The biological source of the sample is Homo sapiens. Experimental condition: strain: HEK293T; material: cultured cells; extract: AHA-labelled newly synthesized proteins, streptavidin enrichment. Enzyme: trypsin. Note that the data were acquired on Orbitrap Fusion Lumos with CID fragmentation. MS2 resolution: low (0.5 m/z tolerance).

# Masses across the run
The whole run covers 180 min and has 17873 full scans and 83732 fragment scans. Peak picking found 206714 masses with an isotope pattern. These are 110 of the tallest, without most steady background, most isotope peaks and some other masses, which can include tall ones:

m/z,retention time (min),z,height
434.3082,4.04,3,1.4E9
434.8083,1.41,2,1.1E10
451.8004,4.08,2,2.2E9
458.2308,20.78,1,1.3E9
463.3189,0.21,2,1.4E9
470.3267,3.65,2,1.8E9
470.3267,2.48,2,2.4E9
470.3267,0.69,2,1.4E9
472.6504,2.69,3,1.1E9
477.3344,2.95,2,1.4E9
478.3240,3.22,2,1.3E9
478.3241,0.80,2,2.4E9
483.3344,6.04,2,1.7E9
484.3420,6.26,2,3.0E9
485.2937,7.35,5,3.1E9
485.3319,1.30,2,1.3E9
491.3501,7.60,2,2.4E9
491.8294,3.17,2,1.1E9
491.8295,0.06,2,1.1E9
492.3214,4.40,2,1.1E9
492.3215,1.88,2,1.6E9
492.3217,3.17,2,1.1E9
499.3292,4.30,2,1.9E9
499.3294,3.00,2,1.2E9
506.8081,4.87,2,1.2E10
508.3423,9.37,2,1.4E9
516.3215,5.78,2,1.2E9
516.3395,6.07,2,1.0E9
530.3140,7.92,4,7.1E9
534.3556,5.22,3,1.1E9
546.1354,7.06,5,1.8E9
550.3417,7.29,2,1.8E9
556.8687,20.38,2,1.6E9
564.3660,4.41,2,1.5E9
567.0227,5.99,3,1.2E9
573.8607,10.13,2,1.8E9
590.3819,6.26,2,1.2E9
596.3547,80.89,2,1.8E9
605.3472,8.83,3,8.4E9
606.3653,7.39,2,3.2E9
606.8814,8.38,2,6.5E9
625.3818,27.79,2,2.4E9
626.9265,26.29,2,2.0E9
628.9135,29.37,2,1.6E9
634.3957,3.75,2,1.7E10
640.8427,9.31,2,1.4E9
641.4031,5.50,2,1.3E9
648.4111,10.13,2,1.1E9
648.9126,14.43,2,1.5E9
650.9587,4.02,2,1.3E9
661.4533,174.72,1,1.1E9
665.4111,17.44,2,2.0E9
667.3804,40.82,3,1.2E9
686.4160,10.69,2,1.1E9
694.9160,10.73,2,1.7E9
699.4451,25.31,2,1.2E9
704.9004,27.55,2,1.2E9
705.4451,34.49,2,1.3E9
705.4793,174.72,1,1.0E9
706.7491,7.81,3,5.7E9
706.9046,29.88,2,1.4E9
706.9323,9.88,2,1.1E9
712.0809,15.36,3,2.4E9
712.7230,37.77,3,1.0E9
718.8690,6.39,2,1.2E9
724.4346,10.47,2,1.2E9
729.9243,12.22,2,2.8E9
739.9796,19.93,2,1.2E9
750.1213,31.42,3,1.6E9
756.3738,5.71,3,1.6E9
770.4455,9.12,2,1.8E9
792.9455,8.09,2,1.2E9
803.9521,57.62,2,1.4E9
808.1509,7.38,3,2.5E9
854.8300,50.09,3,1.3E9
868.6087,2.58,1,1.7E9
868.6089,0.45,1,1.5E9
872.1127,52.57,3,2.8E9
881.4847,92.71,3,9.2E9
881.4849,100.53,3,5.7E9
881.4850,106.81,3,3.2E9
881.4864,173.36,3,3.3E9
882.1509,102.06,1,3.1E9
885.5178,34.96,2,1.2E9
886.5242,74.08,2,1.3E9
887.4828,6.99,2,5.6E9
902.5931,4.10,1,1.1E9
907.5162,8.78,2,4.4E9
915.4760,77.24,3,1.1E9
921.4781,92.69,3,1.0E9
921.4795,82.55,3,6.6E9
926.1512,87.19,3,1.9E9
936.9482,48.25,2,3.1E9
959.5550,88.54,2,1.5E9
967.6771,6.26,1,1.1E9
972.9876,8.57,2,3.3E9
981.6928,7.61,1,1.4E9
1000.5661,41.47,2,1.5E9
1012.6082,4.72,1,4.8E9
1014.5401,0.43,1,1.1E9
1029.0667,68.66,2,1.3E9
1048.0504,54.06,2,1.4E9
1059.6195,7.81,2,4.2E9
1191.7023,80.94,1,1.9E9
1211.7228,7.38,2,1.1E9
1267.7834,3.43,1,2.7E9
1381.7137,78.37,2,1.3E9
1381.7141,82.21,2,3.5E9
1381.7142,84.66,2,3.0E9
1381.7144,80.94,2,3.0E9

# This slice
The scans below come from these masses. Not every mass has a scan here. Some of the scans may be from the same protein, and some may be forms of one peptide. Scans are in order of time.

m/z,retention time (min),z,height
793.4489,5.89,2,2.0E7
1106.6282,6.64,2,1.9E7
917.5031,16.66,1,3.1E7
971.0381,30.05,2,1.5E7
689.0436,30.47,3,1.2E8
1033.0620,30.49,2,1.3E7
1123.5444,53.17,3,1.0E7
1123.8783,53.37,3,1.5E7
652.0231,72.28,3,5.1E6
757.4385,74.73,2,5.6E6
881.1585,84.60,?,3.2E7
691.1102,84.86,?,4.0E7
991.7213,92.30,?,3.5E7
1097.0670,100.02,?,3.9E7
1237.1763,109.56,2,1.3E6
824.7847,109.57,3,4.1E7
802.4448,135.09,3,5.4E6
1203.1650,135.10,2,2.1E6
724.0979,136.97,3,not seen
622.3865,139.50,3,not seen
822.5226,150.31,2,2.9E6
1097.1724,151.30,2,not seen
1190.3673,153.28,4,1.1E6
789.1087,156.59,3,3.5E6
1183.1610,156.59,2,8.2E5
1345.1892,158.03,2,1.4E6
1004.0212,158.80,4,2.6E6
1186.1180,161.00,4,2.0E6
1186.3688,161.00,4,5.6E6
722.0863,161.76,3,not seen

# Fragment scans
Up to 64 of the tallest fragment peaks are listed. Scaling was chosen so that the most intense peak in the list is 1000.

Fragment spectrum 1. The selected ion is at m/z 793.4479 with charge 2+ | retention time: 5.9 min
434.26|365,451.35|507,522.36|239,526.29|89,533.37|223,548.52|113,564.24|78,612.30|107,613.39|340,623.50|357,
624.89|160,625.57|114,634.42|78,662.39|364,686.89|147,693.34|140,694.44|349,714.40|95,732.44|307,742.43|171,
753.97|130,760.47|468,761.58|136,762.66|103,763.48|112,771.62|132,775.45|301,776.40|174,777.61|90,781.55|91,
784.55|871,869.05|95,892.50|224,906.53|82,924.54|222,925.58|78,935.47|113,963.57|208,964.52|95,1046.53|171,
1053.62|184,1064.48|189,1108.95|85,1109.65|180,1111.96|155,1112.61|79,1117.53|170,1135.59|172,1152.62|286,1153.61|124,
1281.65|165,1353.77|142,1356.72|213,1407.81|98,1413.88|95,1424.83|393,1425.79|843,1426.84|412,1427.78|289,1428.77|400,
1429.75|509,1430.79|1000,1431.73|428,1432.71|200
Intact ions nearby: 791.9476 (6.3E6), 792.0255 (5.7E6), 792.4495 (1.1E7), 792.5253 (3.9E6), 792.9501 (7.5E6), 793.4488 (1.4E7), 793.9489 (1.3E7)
Possible sequences:
1. (tmtpro)-EVEETATAK(tmtpro) - 0.99
Fragment annotation: [(784.55, "precursor-H2O++"), (451.35, "y1+"), (434.26, "b1+"), (662.39, "b3+"), (623.50, "y3+"), (694.44, "y4+"), (1152.62, "y8+"), (522.36, "y2+"), (892.50, "b5+"), (533.37, "b2+"), (924.54, "y6+"), (963.57, "b6+"), (1064.48, "b7+"), (1053.62, "y7+"), (1135.59, "b8+"), (1046.53, "b7-H2O+"), (1117.53, "b8-H2O+"), (1153.61, "y8+ isotope"), (935.47, "a6+"), (763.48, "a4+"), (964.52, "b6+ isotope"), (906.53, "y6-H2O+"), (634.42, "a3+"), (925.58, "y6+ isotope")]

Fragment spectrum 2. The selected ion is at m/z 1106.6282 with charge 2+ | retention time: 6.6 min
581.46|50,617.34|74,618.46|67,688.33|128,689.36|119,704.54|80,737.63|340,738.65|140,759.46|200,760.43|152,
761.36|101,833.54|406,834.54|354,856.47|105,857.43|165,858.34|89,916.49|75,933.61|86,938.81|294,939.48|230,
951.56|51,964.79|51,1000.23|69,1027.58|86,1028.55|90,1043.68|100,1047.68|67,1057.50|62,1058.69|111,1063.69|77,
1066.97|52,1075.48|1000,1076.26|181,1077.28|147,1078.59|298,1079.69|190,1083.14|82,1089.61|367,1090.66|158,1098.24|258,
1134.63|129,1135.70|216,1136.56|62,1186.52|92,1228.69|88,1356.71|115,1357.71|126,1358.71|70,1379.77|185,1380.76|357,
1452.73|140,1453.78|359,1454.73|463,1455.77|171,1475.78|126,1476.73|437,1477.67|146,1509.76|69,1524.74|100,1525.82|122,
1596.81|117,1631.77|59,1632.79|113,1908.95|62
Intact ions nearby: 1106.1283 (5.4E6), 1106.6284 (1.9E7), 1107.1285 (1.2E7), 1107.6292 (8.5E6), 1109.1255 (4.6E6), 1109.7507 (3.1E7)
Possible sequences:
1. (tmtpro)-K(tmtpro)PEDWDERPK(tmtpro) - 0.95
Fragment annotation: [(833.54, "y4+"), (737.63, "b1+"), (1078.59, "b4+"), (1079.69, "b4+ isotope"), (1379.77, "b6+"), (738.65, "b1+ isotope"), (1134.63, "y6+"), (1475.78, "y9+"), (704.54, "y3+")]

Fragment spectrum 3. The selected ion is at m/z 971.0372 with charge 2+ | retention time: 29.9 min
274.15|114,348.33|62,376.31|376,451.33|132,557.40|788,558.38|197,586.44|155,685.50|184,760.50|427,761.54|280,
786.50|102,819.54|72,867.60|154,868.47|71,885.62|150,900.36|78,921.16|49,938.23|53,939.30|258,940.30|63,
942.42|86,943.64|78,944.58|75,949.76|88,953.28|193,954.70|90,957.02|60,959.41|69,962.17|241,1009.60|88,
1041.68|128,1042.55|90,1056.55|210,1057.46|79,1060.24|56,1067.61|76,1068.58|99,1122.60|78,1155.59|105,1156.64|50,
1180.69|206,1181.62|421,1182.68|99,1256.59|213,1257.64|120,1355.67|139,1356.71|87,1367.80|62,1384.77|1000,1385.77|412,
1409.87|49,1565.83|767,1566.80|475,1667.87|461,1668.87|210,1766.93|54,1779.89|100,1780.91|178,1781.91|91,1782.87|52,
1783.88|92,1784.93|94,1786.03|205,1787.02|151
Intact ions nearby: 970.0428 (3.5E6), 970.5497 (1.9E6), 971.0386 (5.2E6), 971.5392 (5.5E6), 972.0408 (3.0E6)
Possible sequences:
1. (tmtpro)-APIVTVGVNNDPADVR - 0.99
Fragment annotation: [(1384.77, "b11+"), (557.40, "y5+"), (1565.83, "y15+"), (1566.80, "y15+ isotope"), (1667.87, "b14+"), (1385.77, "b11+ isotope"), (376.31, "b1+"), (962.17, "precursor-H2O++"), (1256.59, "y12+"), (1056.55, "y10+"), (1668.87, "b14+ isotope"), (685.50, "b4+"), (586.44, "b3+"), (867.60, "b6-H2O+"), (885.62, "b6+"), (1355.67, "y13+"), (1041.68, "b8+"), (1257.64, "y12+ isotope"), (274.15, "y2+"), (1155.59, "y11+"), (786.50, "b5+ or y7+"), (1042.55, "b8+ isotope"), (1356.71, "y13+ isotope"), (1057.46, "y10+ isotope"), (900.36, "y8+"), (868.47, "b6-H2O+ isotope"), (348.33, "a1+"), (1367.80, "b11-NH3+"), (1766.93, "b15+"), (1156.64, "y11+ isotope")]

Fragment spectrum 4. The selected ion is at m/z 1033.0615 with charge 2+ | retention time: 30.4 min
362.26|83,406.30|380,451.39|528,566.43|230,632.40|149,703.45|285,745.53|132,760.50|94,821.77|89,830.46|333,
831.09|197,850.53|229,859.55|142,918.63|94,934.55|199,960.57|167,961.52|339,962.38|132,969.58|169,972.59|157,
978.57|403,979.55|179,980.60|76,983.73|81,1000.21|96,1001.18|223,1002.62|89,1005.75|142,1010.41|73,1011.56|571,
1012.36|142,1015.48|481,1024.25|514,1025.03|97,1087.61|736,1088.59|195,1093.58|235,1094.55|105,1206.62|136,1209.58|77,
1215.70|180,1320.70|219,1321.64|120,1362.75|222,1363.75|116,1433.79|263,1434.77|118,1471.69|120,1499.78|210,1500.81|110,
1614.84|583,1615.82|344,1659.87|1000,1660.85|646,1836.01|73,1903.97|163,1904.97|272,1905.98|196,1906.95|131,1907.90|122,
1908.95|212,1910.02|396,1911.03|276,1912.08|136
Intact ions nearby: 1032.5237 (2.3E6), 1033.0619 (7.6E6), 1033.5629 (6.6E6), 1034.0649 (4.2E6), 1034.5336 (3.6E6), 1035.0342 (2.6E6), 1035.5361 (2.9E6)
Possible sequences:
1. (tmtpro)-TPELNLDQFHDK(tmtpro) - 0.99
Fragment annotation: [(1659.87, "y11+"), (1087.61, "b7+"), (1660.85, "y11+ isotope"), (1614.84, "b11+"), (451.39, "y1+"), (1024.25, "precursor-H2O++"), (978.57, "y5+"), (406.30, "b1+"), (1615.82, "b11+ isotope"), (961.52, "y5-NH3+"), (830.46, "y11++"), (703.45, "y3+"), (1433.79, "y9+"), (1093.58, "y6+"), (566.43, "y2+"), (850.53, "y4+"), (1362.75, "b9+"), (1320.70, "y8+"), (1499.78, "b10+"), (1088.59, "b7+ isotope"), (1215.70, "b8+"), (979.55, "y5+ isotope"), (960.57, "y5-H2O+"), (972.59, "b6+"), (632.40, "b3+"), (859.55, "b5+"), (1206.62, "y7+"), (962.38, "y5-NH3+ isotope"), (745.53, "b4+"), (1321.64, "y8+ isotope"), (1434.77, "y9+ isotope"), (1363.75, "b9+ isotope"), (1500.81, "b10+ isotope"), (1094.55, "y6+ isotope")]

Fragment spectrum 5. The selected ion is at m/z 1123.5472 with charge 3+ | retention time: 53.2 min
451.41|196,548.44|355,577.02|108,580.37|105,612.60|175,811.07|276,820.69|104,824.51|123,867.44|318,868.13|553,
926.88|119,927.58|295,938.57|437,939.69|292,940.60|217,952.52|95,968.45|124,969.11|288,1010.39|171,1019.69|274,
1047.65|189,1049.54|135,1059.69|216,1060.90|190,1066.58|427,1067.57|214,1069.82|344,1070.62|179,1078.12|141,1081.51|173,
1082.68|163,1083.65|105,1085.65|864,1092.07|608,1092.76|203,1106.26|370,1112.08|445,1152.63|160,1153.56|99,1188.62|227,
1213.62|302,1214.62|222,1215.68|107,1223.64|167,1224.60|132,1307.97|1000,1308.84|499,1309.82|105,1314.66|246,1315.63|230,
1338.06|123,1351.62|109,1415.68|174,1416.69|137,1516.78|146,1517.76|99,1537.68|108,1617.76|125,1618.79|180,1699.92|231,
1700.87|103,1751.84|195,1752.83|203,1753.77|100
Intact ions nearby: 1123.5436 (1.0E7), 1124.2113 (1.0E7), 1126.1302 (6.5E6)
Possible sequences:
1. (tmtpro)-EFGDQAEAAQDATLTTTTFQNEDEK(tmtpro) - 0.99
Fragment annotation: [(938.57, "y5+"), (1066.58, "y6+"), (1069.82, "b18-H2O++"), (867.44, "b14-H2O++"), (1213.62, "y7+"), (939.69, "y5+ isotope"), (811.07, "b13-H2O++"), (1314.66, "y8+"), (1315.63, "y8+ isotope"), (1214.62, "y7+ isotope"), (1067.57, "y6+ isotope"), (1752.83, "b14+ isotope"), (451.41, "y1+"), (1751.84, "b14+"), (1415.68, "y9+"), (1081.51, "b7+"), (1223.64, "b9+"), (1152.63, "b8+"), (1516.78, "y10+"), (1416.69, "y9+ isotope"), (1049.54, "y6-NH3+"), (1224.60, "b9+ isotope"), (1617.76, "y11+"), (968.45, "b16-H2O++"), (1338.06, "b22++"), (824.51, "y4+"), (926.88, "b15++"), (1351.62, "b10+"), (1537.68, "b12+"), (580.37, "y2+"), (1517.76, "y10+ isotope"), (1153.56, "b8+ isotope"), (952.52, "b6+")]

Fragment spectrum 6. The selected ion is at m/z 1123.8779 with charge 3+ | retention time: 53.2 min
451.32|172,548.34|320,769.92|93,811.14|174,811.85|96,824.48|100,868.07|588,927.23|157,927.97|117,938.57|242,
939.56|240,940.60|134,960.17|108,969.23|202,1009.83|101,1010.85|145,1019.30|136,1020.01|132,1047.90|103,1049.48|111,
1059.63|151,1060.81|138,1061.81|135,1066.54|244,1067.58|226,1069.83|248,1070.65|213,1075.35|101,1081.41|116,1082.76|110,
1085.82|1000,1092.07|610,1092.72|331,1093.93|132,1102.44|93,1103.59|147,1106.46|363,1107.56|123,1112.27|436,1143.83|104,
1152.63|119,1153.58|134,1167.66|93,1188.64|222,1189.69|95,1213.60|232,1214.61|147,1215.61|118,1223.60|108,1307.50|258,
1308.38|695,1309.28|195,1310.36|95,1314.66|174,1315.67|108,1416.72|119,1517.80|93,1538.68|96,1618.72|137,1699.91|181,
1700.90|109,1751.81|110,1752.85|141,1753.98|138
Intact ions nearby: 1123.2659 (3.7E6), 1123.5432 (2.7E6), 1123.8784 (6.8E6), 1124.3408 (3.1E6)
Relative to scan 5, the neutral mass is about 0.99 Da heavier. Shared peaks include that scan's b7+, b8+, b9+, b14+, b15++, y1+ and y4+.
Possible sequences:
1. (tmtpro)-EFGDQAEAAQDATLTTTTFQN(deam)EDEK(tmtpro) - 0.50
2. (tmtpro)-EFGDQAEAAQDATLTTTTFQ(deam)NEDEK(tmtpro) - 0.25
3. (tmtpro)-EFGDQAEAAQDATLTTTTFQNEDEK(tmtpro) as its M+1 isotope - 0.05
4. something else - 0.20
Fragment annotation under the best match: [(1069.83, "b18-H2O++"), (811.14, "b13-H2O++"), (451.32, "y1+"), (927.23, "b15++"), (1752.85, "b14+ isotope"), (1618.72, "y11+"), (1019.30, "b17-H2O++"), (1152.63, "b8+"), (1416.72, "y9+"), (1081.41, "b7+"), (1049.48, "y6-H2O+"), (1751.81, "b14+"), (1223.60, "b9+"), (824.48, "y4+"), (1517.80, "y10+")]

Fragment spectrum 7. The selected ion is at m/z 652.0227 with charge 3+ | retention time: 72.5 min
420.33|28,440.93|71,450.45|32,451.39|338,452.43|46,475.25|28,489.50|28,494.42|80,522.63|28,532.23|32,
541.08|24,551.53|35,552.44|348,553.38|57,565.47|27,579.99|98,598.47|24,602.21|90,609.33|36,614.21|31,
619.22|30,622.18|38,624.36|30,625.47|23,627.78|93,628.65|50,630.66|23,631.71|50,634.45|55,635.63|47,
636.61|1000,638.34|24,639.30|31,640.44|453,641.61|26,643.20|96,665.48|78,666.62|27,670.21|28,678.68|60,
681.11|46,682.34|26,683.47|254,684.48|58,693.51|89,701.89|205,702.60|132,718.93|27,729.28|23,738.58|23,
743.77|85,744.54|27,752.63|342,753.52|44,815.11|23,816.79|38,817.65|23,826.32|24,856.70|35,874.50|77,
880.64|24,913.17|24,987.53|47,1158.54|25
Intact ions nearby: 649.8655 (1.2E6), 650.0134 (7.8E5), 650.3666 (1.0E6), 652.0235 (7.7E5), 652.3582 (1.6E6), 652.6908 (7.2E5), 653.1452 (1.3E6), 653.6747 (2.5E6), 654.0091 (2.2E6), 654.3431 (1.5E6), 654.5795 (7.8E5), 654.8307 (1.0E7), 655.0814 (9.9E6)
Possible sequences:
1. (tmtpro)-GDFSYIGNLMTK(tmtpro) - 0.99
Fragment annotation: [(636.61, "b9++"), (552.44, "y2+"), (752.63, "b11++"), (451.39, "y1+"), (683.47, "y3+"), (701.89, "b10++"), (579.99, "b8++"), (627.78, "b9-H2O++ or b9-NH3++"), (743.77, "b11-H2O++"), (494.42, "b6++"), (665.48, "y3-H2O+"), (874.50, "b5+"), (684.48, "y3+ isotope"), (553.38, "y2+ isotope"), (987.53, "b6+"), (452.43, "y1+ isotope"), (624.36, "b3+"), (666.62, "y3-H2O+ isotope"), (1158.54, "b8+")]

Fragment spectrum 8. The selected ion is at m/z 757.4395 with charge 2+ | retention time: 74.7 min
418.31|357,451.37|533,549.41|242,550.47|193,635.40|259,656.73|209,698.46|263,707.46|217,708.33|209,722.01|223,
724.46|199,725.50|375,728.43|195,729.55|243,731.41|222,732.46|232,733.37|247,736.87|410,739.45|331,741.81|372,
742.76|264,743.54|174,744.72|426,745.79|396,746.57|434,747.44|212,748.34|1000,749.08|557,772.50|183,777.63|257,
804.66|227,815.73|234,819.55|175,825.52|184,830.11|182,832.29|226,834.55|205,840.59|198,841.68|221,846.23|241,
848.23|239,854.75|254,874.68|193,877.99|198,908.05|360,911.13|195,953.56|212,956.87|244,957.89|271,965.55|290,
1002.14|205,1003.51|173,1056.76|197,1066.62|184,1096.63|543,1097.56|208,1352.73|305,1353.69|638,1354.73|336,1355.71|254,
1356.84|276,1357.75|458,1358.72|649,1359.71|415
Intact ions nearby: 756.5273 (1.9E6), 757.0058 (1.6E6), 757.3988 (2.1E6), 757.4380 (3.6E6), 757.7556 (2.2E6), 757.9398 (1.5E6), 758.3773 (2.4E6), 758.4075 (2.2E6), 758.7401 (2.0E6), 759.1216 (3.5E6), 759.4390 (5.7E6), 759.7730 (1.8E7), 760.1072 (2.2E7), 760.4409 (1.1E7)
Possible sequences:
1. (tmtpro)-LMFSGLLVSSR - 0.98
Fragment annotation: [(748.34, "precursor-H2O++"), (1096.63, "y10+"), (418.31, "b1+"), (965.55, "y9+"), (549.41, "b2+"), (731.41, "y7+"), (953.56, "b6+"), (1097.56, "y10+ isotope"), (840.59, "b5+"), (1066.62, "b7+")]

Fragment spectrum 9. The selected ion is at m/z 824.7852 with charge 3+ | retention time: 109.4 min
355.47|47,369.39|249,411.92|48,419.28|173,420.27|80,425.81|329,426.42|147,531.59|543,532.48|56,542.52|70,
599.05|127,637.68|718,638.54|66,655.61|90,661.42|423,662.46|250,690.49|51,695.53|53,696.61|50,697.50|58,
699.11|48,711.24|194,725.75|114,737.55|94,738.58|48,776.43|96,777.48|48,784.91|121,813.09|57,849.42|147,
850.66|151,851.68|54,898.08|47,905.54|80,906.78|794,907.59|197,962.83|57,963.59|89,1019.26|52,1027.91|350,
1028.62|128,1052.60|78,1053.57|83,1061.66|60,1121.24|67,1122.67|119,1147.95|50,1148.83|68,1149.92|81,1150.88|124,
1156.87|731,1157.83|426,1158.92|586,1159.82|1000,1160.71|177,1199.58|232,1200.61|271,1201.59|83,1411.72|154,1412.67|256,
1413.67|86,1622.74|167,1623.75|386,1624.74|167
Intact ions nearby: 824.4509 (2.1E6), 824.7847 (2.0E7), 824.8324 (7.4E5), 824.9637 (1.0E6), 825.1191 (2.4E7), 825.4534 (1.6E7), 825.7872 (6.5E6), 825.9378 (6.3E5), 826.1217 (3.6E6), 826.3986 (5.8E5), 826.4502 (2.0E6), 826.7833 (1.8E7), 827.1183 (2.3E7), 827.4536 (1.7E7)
Possible sequences:
1. (tmtpro)-K(tmtpro)IPNPDFFEDLEPFR - 0.99
Fragment annotation: [(906.78, "b10++"), (637.68, "b6++"), (1158.92, "b5+"), (531.59, "b4++"), (661.42, "y5+"), (1027.91, "b12++"), (425.81, "b2++"), (369.39, "b1++"), (1199.58, "y9+"), (711.24, "b7++"), (419.28, "y3+"), (1622.74, "y13+"), (1411.72, "y11+"), (850.66, "b2+"), (849.42, "b9++"), (784.91, "b8++"), (776.43, "y6+"), (737.55, "b1+"), (1149.92, "b14++"), (905.54, "y7+"), (1052.60, "y8+"), (1061.66, "b4+"), (697.50, "y11-H2O++"), (851.68, "b2+ isotope"), (738.58, "b1+ isotope"), (777.48, "y6+ isotope")]

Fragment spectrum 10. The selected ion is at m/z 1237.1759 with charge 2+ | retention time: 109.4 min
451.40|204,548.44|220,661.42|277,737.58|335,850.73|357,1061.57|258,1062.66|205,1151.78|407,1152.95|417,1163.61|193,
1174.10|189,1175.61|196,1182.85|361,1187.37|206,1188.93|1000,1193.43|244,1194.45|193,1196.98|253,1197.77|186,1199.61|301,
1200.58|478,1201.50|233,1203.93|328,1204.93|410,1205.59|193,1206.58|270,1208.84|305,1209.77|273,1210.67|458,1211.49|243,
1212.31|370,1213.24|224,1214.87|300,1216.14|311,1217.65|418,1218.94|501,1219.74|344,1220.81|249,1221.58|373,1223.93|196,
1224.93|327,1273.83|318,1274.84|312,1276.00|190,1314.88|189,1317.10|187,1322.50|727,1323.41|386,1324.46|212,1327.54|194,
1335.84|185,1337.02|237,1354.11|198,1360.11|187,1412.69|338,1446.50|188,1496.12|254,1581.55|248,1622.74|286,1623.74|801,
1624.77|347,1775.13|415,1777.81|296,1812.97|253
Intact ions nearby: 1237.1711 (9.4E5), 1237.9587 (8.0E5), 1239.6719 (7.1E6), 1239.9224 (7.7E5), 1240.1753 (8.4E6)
Possible sequences:
1. (tmtpro)-K(tmtpro)IPNPDFFEDLEPFR as its M+1 isotope - 0.65
2. (tmtpro)-K(tmtpro)IPN(deam)PDFFEDLEPFR - 0.05
3. something else - 0.30
A deamidated peptide is hard to tell from a heavier isotope of the unmodified one.
Fragment annotation under the best match: [(850.73, "b2+"), (737.58, "b1+"), (1273.83, "b6+"), (1274.84, "b6+ isotope"), (1199.61, "y9+"), (1622.74, "y13+"), (661.42, "y5+"), (1061.57, "b4+"), (548.44, "y4+"), (1062.66, "b4+ isotope"), (1314.88, "y10+")]

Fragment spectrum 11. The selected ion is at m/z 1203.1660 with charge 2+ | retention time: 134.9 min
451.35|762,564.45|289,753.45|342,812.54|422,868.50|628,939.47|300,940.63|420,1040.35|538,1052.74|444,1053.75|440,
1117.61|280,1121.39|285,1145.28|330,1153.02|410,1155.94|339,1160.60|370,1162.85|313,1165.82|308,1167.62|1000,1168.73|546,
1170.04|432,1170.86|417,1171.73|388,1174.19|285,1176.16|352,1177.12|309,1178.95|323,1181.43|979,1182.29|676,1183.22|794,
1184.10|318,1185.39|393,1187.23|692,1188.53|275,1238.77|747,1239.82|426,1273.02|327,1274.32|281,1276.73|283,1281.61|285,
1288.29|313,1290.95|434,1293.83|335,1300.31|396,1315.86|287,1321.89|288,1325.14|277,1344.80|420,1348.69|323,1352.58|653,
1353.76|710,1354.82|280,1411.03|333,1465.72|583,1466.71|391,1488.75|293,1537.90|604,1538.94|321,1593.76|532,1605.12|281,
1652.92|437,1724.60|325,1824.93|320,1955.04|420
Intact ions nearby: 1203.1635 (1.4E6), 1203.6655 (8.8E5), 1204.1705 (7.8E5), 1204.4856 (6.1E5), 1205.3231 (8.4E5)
Possible sequences:
1. (tmtpro)-LYGDDALDNALQTFIK(tmtpro) - 0.99
Fragment annotation: [(1167.62, "b8+"), (451.35, "y1+"), (1238.77, "y8+"), (1353.76, "y9+"), (1352.58, "b10+"), (868.50, "b5+"), (1537.90, "y11+"), (1465.72, "b11+"), (1168.73, "b8+ isotope"), (1593.76, "b12+"), (1652.92, "y12+"), (1239.82, "y8+ isotope"), (812.54, "y4+"), (940.63, "y5+"), (1955.04, "b15+"), (1466.71, "b11+ isotope"), (753.45, "b4+"), (1538.94, "y11+ isotope"), (1824.93, "y14+"), (939.47, "b6+"), (564.45, "y2+"), (1281.61, "b9+"), (1354.82, "y9+ isotope")]

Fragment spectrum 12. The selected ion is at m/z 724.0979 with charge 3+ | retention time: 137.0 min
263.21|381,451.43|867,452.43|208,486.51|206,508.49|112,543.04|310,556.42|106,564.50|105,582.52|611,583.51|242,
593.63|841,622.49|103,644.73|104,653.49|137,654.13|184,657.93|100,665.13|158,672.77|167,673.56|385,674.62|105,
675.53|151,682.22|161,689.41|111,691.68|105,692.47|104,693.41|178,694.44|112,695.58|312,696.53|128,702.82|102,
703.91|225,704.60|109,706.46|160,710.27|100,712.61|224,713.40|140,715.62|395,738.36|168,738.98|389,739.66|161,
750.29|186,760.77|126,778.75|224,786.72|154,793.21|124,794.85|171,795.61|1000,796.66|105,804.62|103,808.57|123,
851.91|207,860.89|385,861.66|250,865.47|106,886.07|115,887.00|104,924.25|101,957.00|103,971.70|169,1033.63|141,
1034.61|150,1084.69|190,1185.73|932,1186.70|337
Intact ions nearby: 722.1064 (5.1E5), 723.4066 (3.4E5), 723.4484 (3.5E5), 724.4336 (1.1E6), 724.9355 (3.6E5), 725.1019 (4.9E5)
Possible sequences:
1. (tmtpro)-YLPELLGNTGLLMK(tmtpro) - 0.99
Fragment annotation: [(451.43, "y1+"), (582.52, "y2+"), (860.89, "b13++"), (695.58, "y3+"), (583.51, "y2+ isotope"), (452.43, "y1+ isotope"), (682.22, "b10++"), (1033.63, "b6+"), (653.49, "b9++"), (696.53, "y3+ isotope"), (808.57, "y4+"), (865.47, "y5+")]

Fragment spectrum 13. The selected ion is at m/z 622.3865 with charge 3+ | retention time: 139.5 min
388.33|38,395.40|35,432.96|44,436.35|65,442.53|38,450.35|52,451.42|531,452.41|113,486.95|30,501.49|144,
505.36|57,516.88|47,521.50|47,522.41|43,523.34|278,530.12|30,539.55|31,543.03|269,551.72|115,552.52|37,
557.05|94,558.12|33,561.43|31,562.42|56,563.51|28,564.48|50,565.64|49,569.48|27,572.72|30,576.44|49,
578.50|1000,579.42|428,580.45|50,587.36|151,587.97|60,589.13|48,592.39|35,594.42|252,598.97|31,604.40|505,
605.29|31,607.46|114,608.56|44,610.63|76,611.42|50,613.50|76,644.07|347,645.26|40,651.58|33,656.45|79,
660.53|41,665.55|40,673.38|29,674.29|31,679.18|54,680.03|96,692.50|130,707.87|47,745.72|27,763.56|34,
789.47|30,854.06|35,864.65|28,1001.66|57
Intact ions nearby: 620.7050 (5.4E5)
Possible sequences:
1. (tmtpro)-IWNALVTALQK(tmtpro) - 0.99
Fragment annotation: [(578.50, "b8-H2O++"), (451.42, "y1+"), (604.40, "b2+"), (579.42, "y2+"), (644.07, "b9++"), (543.03, "b7-H2O++"), (587.36, "b8++"), (501.49, "b6++"), (692.50, "y3+"), (551.72, "b7++"), (452.41, "y1+ isotope"), (1001.66, "b6+"), (562.42, "y2-NH3+"), (580.45, "y2+ isotope"), (576.44, "a2+"), (763.56, "y4+"), (561.43, "y2-H2O+"), (605.29, "b2+ isotope"), (789.47, "b4+"), (864.65, "y5+"), (563.51, "y2-NH3+ isotope")]

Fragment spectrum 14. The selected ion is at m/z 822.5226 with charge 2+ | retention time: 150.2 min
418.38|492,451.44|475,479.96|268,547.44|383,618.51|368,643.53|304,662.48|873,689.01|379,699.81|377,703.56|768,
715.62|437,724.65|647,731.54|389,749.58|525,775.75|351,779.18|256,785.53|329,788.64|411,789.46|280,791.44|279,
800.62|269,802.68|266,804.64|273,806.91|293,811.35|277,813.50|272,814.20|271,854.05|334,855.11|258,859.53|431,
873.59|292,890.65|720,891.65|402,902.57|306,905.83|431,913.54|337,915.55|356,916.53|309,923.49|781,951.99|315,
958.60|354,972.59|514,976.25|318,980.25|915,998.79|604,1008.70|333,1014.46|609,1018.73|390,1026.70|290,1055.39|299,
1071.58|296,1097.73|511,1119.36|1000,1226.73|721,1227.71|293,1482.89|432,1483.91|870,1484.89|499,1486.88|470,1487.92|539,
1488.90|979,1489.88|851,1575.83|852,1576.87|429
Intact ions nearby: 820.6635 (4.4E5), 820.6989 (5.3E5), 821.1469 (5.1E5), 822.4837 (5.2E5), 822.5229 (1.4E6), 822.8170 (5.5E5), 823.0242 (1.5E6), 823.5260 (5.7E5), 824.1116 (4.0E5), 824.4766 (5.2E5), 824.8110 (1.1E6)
Possible sequences:
1. (tmtpro)-LEALQVLTLLAR - 0.90
Fragment annotation: [(1226.73, "y11+"), (1097.73, "y10+"), (418.38, "b1+"), (859.53, "b5+"), (731.54, "b4+"), (547.44, "b2+"), (618.51, "b3+"), (958.60, "b6+"), (913.54, "y8+"), (785.53, "y7+"), (1071.58, "b7+"), (1227.71, "y11+ isotope"), (1026.70, "y9+"), (813.50, "precursor-H2O++")]

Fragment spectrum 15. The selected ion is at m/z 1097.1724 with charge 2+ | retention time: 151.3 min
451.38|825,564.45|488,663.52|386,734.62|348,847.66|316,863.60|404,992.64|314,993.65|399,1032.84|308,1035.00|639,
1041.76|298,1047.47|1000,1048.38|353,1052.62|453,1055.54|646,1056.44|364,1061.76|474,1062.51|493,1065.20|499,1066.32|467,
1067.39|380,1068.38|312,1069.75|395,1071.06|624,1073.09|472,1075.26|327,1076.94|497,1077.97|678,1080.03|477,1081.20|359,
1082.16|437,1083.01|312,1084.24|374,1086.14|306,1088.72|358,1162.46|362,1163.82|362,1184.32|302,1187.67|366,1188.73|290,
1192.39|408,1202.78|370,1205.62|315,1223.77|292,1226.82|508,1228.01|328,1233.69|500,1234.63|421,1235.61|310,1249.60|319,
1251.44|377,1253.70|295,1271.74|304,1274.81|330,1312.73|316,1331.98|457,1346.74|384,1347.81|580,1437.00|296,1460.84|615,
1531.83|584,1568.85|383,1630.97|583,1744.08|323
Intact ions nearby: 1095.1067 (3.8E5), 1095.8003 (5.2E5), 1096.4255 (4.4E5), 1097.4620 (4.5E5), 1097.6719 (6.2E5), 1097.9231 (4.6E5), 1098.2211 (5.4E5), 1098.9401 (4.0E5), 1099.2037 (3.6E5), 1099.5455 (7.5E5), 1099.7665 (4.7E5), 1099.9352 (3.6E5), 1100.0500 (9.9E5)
Possible sequences:
1. (tmtpro)-LTQTDELGALLAVLK(tmtpro) - 0.90
Fragment annotation: [(451.38, "y1+"), (1233.69, "b9+"), (564.45, "y2+"), (1234.63, "b9+ isotope"), (863.60, "b5+"), (663.52, "y3+"), (1346.74, "b10+"), (734.62, "y4+"), (847.66, "y5+"), (992.64, "b6+")]

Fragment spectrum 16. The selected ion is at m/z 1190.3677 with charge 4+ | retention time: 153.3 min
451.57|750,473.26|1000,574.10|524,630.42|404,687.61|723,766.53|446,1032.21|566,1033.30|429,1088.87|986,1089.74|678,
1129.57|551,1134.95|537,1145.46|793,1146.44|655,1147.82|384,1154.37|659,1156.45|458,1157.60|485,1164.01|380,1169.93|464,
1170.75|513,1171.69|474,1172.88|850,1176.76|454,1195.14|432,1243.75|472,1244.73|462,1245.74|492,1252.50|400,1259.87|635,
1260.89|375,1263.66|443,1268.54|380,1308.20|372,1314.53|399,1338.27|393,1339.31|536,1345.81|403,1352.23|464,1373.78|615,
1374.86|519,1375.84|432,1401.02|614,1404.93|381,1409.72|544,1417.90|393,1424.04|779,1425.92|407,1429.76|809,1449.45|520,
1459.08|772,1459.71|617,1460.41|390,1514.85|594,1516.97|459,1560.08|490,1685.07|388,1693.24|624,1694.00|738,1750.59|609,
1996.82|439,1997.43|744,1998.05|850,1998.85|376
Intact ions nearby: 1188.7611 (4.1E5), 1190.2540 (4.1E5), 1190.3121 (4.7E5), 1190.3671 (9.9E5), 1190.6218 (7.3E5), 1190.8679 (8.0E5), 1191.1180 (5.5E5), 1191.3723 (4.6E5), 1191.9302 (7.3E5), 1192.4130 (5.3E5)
Possible sequences:
1. (tmtpro)-THLYTLILNPDNSFEILVDQSVVNSGNLLNDM(ox)TPPVNPSR as its M+1 isotope - 0.30
2. (tmtpro)-THLYTLILNPDN(deam)SFEILVDQSVVNSGNLLNDM(ox)TPPVNPSR - 0.25
3. (tmtpro)-THLYTLILN(deam)PDNSFEILVDQSVVNSGNLLNDM(ox)TPPVNPSR - 0.15
4. (tmtpro)-THLYTLILNPDNSFEILVDQ(deam)SVVNSGNLLNDM(ox)TPPVNPSR - 0.05
5. something else - 0.25
Fragment annotation under the best match: [(473.26, "y4+"), (1088.87, "b16++"), (1459.08, "b23++"), (687.61, "b9++"), (1259.87, "b8+"), (1693.24, "y31++"), (1373.78, "b9+"), (1032.21, "b15++"), (1129.57, "y10+"), (1409.72, "b22++"), (574.10, "b7++"), (1374.86, "b9+ isotope"), (766.53, "y7+"), (1996.82, "b33++"), (630.42, "b8++"), (1260.89, "b8+ isotope")]

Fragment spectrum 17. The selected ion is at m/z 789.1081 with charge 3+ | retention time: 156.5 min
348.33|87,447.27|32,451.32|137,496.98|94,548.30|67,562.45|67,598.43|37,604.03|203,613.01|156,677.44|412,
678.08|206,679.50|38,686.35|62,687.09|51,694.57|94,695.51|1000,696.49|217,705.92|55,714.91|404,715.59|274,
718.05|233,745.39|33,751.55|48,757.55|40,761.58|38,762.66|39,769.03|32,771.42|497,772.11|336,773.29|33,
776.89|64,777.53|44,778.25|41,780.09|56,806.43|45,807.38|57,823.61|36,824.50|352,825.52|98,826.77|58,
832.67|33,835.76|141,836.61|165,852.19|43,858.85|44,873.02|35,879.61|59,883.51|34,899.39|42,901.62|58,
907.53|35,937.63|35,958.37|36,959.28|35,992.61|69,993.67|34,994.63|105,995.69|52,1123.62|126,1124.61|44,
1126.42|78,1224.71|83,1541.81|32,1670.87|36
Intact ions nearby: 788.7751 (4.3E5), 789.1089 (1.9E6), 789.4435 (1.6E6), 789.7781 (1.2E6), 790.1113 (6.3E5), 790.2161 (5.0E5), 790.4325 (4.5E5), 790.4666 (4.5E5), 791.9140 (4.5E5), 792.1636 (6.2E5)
Possible sequences:
1. (tmtpro)-AIFDQLMTFGIEPFK(tmtpro) - 0.99
Fragment annotation: [(695.51, "y3+"), (771.42, "b11++"), (677.44, "y3-H2O+ or b9-H2O++"), (714.91, "b10++"), (824.50, "y4+"), (696.49, "y3+ isotope"), (604.03, "b8-H2O++"), (613.01, "b8++ or y8-H2O++"), (835.76, "b12++"), (451.32, "y1+"), (1123.62, "b7+"), (994.63, "y6+"), (825.52, "y4+ isotope"), (496.98, "b6++"), (348.33, "a1+ or y3++"), (1224.71, "b8+"), (992.61, "b6+"), (686.35, "b9++"), (879.61, "b5+"), (705.92, "b10-H2O++"), (751.55, "b4+"), (806.43, "y4-H2O+"), (1124.61, "b7+ isotope"), (598.43, "y2+"), (1670.87, "b12+"), (937.63, "y5+"), (993.67, "b6+ isotope"), (1541.81, "b11+")]

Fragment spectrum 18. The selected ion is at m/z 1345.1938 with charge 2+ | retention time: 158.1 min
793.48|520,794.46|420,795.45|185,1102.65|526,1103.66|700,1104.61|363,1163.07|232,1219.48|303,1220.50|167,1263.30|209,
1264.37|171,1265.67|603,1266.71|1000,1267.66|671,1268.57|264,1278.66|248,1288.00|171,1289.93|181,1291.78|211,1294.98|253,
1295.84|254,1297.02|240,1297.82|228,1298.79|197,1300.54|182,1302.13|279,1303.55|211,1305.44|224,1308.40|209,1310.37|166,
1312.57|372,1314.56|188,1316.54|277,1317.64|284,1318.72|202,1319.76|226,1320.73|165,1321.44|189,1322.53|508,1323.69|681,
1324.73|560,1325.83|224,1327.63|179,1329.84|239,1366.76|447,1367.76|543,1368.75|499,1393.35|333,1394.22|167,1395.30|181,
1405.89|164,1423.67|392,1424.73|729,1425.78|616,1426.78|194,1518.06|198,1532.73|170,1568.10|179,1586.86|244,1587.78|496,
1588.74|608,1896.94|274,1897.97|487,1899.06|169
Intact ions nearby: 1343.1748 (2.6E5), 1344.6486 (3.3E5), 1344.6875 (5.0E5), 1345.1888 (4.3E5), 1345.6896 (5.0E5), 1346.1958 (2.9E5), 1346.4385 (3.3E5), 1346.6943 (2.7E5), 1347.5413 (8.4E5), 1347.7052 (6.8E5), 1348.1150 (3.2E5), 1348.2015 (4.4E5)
Possible sequences: no confident match

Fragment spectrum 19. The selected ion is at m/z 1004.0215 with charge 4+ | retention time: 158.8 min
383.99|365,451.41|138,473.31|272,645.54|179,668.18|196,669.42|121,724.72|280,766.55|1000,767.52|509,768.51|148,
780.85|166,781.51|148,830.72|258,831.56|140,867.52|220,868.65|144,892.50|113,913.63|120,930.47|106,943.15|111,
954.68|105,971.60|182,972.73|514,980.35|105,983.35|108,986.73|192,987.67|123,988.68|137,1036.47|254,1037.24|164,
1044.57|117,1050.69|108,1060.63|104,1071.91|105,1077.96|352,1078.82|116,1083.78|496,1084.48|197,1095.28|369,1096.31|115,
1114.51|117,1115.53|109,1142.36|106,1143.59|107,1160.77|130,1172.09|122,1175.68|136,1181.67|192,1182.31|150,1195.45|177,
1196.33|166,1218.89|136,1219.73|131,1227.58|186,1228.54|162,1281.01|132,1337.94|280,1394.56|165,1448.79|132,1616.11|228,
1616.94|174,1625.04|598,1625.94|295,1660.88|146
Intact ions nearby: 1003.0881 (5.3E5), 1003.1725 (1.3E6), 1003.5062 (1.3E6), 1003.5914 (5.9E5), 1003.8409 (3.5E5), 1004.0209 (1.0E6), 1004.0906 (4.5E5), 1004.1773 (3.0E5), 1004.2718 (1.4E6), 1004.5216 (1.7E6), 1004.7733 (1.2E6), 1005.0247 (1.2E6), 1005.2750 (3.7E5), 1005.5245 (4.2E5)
Possible sequences:
1. (tmtpro)-ILNPDNSFEILVDQSVVNSGNLLNDMTPPVNPSR - 0.90
Fragment annotation: [(766.55, "y7+"), (1625.04, "y15+"), (767.52, "y7+ isotope"), (383.99, "y7++"), (1625.94, "y15+ isotope"), (473.31, "y4+"), (867.52, "y8+"), (1227.58, "y11+"), (971.60, "b6+"), (645.54, "b3+"), (1195.45, "b19++"), (1228.54, "y11+ isotope"), (868.65, "y8+ isotope"), (1281.01, "b21++"), (913.63, "y17++")]

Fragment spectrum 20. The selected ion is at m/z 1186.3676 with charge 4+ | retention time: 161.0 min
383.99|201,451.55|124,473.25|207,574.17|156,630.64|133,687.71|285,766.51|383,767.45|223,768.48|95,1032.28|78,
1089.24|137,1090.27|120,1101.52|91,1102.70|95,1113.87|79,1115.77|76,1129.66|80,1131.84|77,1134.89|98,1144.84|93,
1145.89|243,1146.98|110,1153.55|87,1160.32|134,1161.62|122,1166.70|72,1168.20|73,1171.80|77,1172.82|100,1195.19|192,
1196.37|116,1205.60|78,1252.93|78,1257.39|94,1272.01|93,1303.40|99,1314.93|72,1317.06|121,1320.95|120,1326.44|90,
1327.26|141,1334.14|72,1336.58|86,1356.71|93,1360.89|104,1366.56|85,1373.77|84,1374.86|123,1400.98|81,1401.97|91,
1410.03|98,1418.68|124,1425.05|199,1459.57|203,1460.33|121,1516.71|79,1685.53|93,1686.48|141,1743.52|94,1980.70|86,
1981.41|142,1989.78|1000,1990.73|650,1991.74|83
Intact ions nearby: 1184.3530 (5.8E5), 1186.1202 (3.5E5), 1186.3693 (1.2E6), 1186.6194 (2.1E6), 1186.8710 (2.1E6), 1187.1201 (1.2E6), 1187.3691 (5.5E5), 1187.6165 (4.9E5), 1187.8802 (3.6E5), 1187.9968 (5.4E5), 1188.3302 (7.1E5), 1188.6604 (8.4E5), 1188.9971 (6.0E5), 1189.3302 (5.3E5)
Possible sequences:
1. (tmtpro)-THLYTLILNPDN(deam)SFEILVDQSVVNSGNLLNDMTPPVNPSR - 0.40
2. (tmtpro)-THLYTLILN(deam)PDNSFEILVDQSVVNSGNLLNDMTPPVNPSR - 0.30
3. something else - 0.30
Localization is not certain.
Fragment annotation under the best match: [(766.51, "y7+"), (687.71, "b9++"), (1145.89, "b17++"), (767.45, "y7+ isotope"), (473.25, "y4+"), (1459.57, "b23++"), (383.99, "y7++"), (1195.19, "b18++"), (574.17, "b7++"), (1089.24, "b16++"), (630.64, "b8++"), (1317.06, "b20++"), (1410.03, "b22++"), (1685.53, "y31++"), (1356.71, "b9-NH3+"), (1373.77, "b9+"), (1400.98, "b22-H2O++"), (1129.66, "b7-NH3+"), (1516.71, "b24++"), (1252.93, "b19++")]

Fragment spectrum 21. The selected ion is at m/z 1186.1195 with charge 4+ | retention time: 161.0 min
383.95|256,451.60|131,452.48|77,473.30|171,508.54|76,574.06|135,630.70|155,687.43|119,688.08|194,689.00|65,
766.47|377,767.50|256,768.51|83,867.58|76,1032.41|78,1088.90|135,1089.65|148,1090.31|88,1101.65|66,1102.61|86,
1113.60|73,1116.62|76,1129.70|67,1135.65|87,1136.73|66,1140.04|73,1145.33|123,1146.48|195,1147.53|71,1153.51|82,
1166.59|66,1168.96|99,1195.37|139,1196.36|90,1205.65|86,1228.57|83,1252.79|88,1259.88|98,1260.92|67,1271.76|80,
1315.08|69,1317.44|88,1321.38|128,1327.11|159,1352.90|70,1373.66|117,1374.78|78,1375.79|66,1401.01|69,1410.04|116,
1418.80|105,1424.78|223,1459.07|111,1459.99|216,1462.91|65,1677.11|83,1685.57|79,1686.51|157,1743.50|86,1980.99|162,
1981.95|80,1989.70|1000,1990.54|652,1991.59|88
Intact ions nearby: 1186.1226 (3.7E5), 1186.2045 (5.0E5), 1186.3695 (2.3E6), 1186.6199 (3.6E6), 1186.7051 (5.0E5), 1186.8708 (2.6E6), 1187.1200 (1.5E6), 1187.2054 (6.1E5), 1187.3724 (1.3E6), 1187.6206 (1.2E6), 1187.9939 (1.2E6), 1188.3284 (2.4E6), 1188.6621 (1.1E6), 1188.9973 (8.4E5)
Relative to scan 19, this peptide measures about 728.39 Da heavier. Recurring here: scan 19's y4+, y7+, y7++ and y8+. Moved by the same mass: that scan's b3+ to 1373.66 (b9+ here).
Possible sequences:
1. (tmtpro)-THLYTLILNPDNSFEILVDQSVVNSGNLLNDMTPPVNPSR - 0.90
Fragment annotation: [(766.47, "y7+"), (383.95, "y7++"), (1146.48, "b7+"), (473.30, "y4+"), (630.70, "b8++"), (1088.90, "b16++"), (574.06, "b7++"), (1145.33, "b17++"), (687.43, "b9++"), (1373.66, "b9+"), (1459.07, "b23++"), (1259.88, "b8+"), (1374.78, "b9+ isotope"), (867.58, "y8+"), (1113.60, "y10+"), (1147.53, "b7+ isotope"), (1260.92, "b8+ isotope")]

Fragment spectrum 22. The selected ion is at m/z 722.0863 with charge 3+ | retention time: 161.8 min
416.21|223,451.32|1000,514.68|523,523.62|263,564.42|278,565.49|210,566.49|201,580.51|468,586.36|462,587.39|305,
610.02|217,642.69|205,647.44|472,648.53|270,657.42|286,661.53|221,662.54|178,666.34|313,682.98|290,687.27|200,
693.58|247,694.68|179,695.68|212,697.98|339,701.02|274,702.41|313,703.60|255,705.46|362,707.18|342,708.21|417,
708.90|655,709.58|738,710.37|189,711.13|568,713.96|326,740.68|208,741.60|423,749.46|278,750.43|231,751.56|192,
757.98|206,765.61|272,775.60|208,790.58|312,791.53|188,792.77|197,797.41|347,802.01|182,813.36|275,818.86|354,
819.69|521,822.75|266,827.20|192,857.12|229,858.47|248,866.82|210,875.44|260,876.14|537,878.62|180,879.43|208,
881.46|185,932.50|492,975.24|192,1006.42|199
Possible sequences:
1. (tmtpro)-WAVLGTLLQEYGLLQR - 0.90
Fragment annotation: [(708.90, "b10++"), (932.50, "b6+"), (586.36, "y5+"), (818.86, "b12++"), (749.46, "y6+"), (416.21, "y3+"), (661.53, "b3+"), (1006.42, "y8+"), (802.01, "y14++"), (878.62, "y7+")]

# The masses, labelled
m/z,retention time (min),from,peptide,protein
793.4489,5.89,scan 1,(tmtpro)-EVEETATAK(tmtpro),NCAPG
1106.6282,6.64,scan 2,(tmtpro)-K(tmtpro)PEDWDERPK(tmtpro),CANX
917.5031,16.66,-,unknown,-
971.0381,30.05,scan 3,(tmtpro)-APIVTVGVNNDPADVR,NCAPG
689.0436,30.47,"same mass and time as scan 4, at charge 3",(tmtpro)-TPELNLDQFHDK(tmtpro),CANX
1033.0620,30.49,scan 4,(tmtpro)-TPELNLDQFHDK(tmtpro),CANX
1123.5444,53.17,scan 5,(tmtpro)-EFGDQAEAAQDATLTTTTFQNEDEK(tmtpro),NCAPG
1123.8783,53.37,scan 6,(tmtpro)-EFGDQAEAAQDATLTTTTFQN(deam)EDEK(tmtpro) (uncertain),"NCAPG, if the peptide is right"
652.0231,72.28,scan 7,(tmtpro)-GDFSYIGNLMTK(tmtpro),NCAPG
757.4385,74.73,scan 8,(tmtpro)-LMFSGLLVSSR,NCAPG
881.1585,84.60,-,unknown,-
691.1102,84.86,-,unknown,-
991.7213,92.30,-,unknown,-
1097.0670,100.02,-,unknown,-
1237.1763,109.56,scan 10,(tmtpro)-K(tmtpro)IPNPDFFEDLEPFR as its M+1 isotope (uncertain),"CANX, if the peptide is right"
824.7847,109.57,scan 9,(tmtpro)-K(tmtpro)IPNPDFFEDLEPFR,CANX
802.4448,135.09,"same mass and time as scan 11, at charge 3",(tmtpro)-LYGDDALDNALQTFIK(tmtpro),XPO7
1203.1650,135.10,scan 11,(tmtpro)-LYGDDALDNALQTFIK(tmtpro),XPO7
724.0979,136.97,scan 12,(tmtpro)-YLPELLGNTGLLMK(tmtpro),HEATR6
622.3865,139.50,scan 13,(tmtpro)-IWNALVTALQK(tmtpro),HEATR6
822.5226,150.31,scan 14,(tmtpro)-LEALQVLTLLAR,HEATR6
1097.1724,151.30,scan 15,(tmtpro)-LTQTDELGALLAVLK(tmtpro),HEATR6
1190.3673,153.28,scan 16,(tmtpro)-THLYTLILNPDNSFEILVDQSVVNSGNLLNDM(ox)TPPVNPSR as its M+1 isotope (only a guess),"CANX, if the peptide is right"
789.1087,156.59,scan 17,(tmtpro)-AIFDQLMTFGIEPFK(tmtpro),NCAPG
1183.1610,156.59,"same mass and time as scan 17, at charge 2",(tmtpro)-AIFDQLMTFGIEPFK(tmtpro),NCAPG
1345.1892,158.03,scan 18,unknown,-
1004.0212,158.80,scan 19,(tmtpro)-ILNPDNSFEILVDQSVVNSGNLLNDMTPPVNPSR,CANX
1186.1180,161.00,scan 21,(tmtpro)-THLYTLILNPDNSFEILVDQSVVNSGNLLNDMTPPVNPSR,CANX
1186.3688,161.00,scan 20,(tmtpro)-THLYTLILNPDN(deam)SFEILVDQSVVNSGNLLNDMTPPVNPSR (only a guess),"CANX, if the peptide is right"
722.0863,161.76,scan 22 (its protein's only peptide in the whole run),(tmtpro)-WAVLGTLLQEYGLLQR,ZNF398 (or a close relative) (rests on one peptide)

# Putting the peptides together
- Scans 1, 3, 5, 7, 8 and 17: 6 peptides of Condensin complex subunit 3 (NCAPG, Q9BPX3). These scans cover residues 387-398, 471-486, 644-658, 682-690, 718-728 and 900-924 of its 1015 residues. Scan 6 may belong here too.
- Scans 2, 4, 9, 19 and 21: 5 peptides of Calnexin (CANX, P27824). These scans cover residues 171-182, 235-274, 283-292 and 401-415 of its 592 residues. Scans 10, 16 and 20 may belong here too.
- Scans 12, 13, 14 and 15: 4 peptides of HEAT repeat-containing protein 6 (HEATR6, Q6AI08). These scans cover residues 157-170, 253-267, 689-700 and 1042-1052 of its 1181 residues.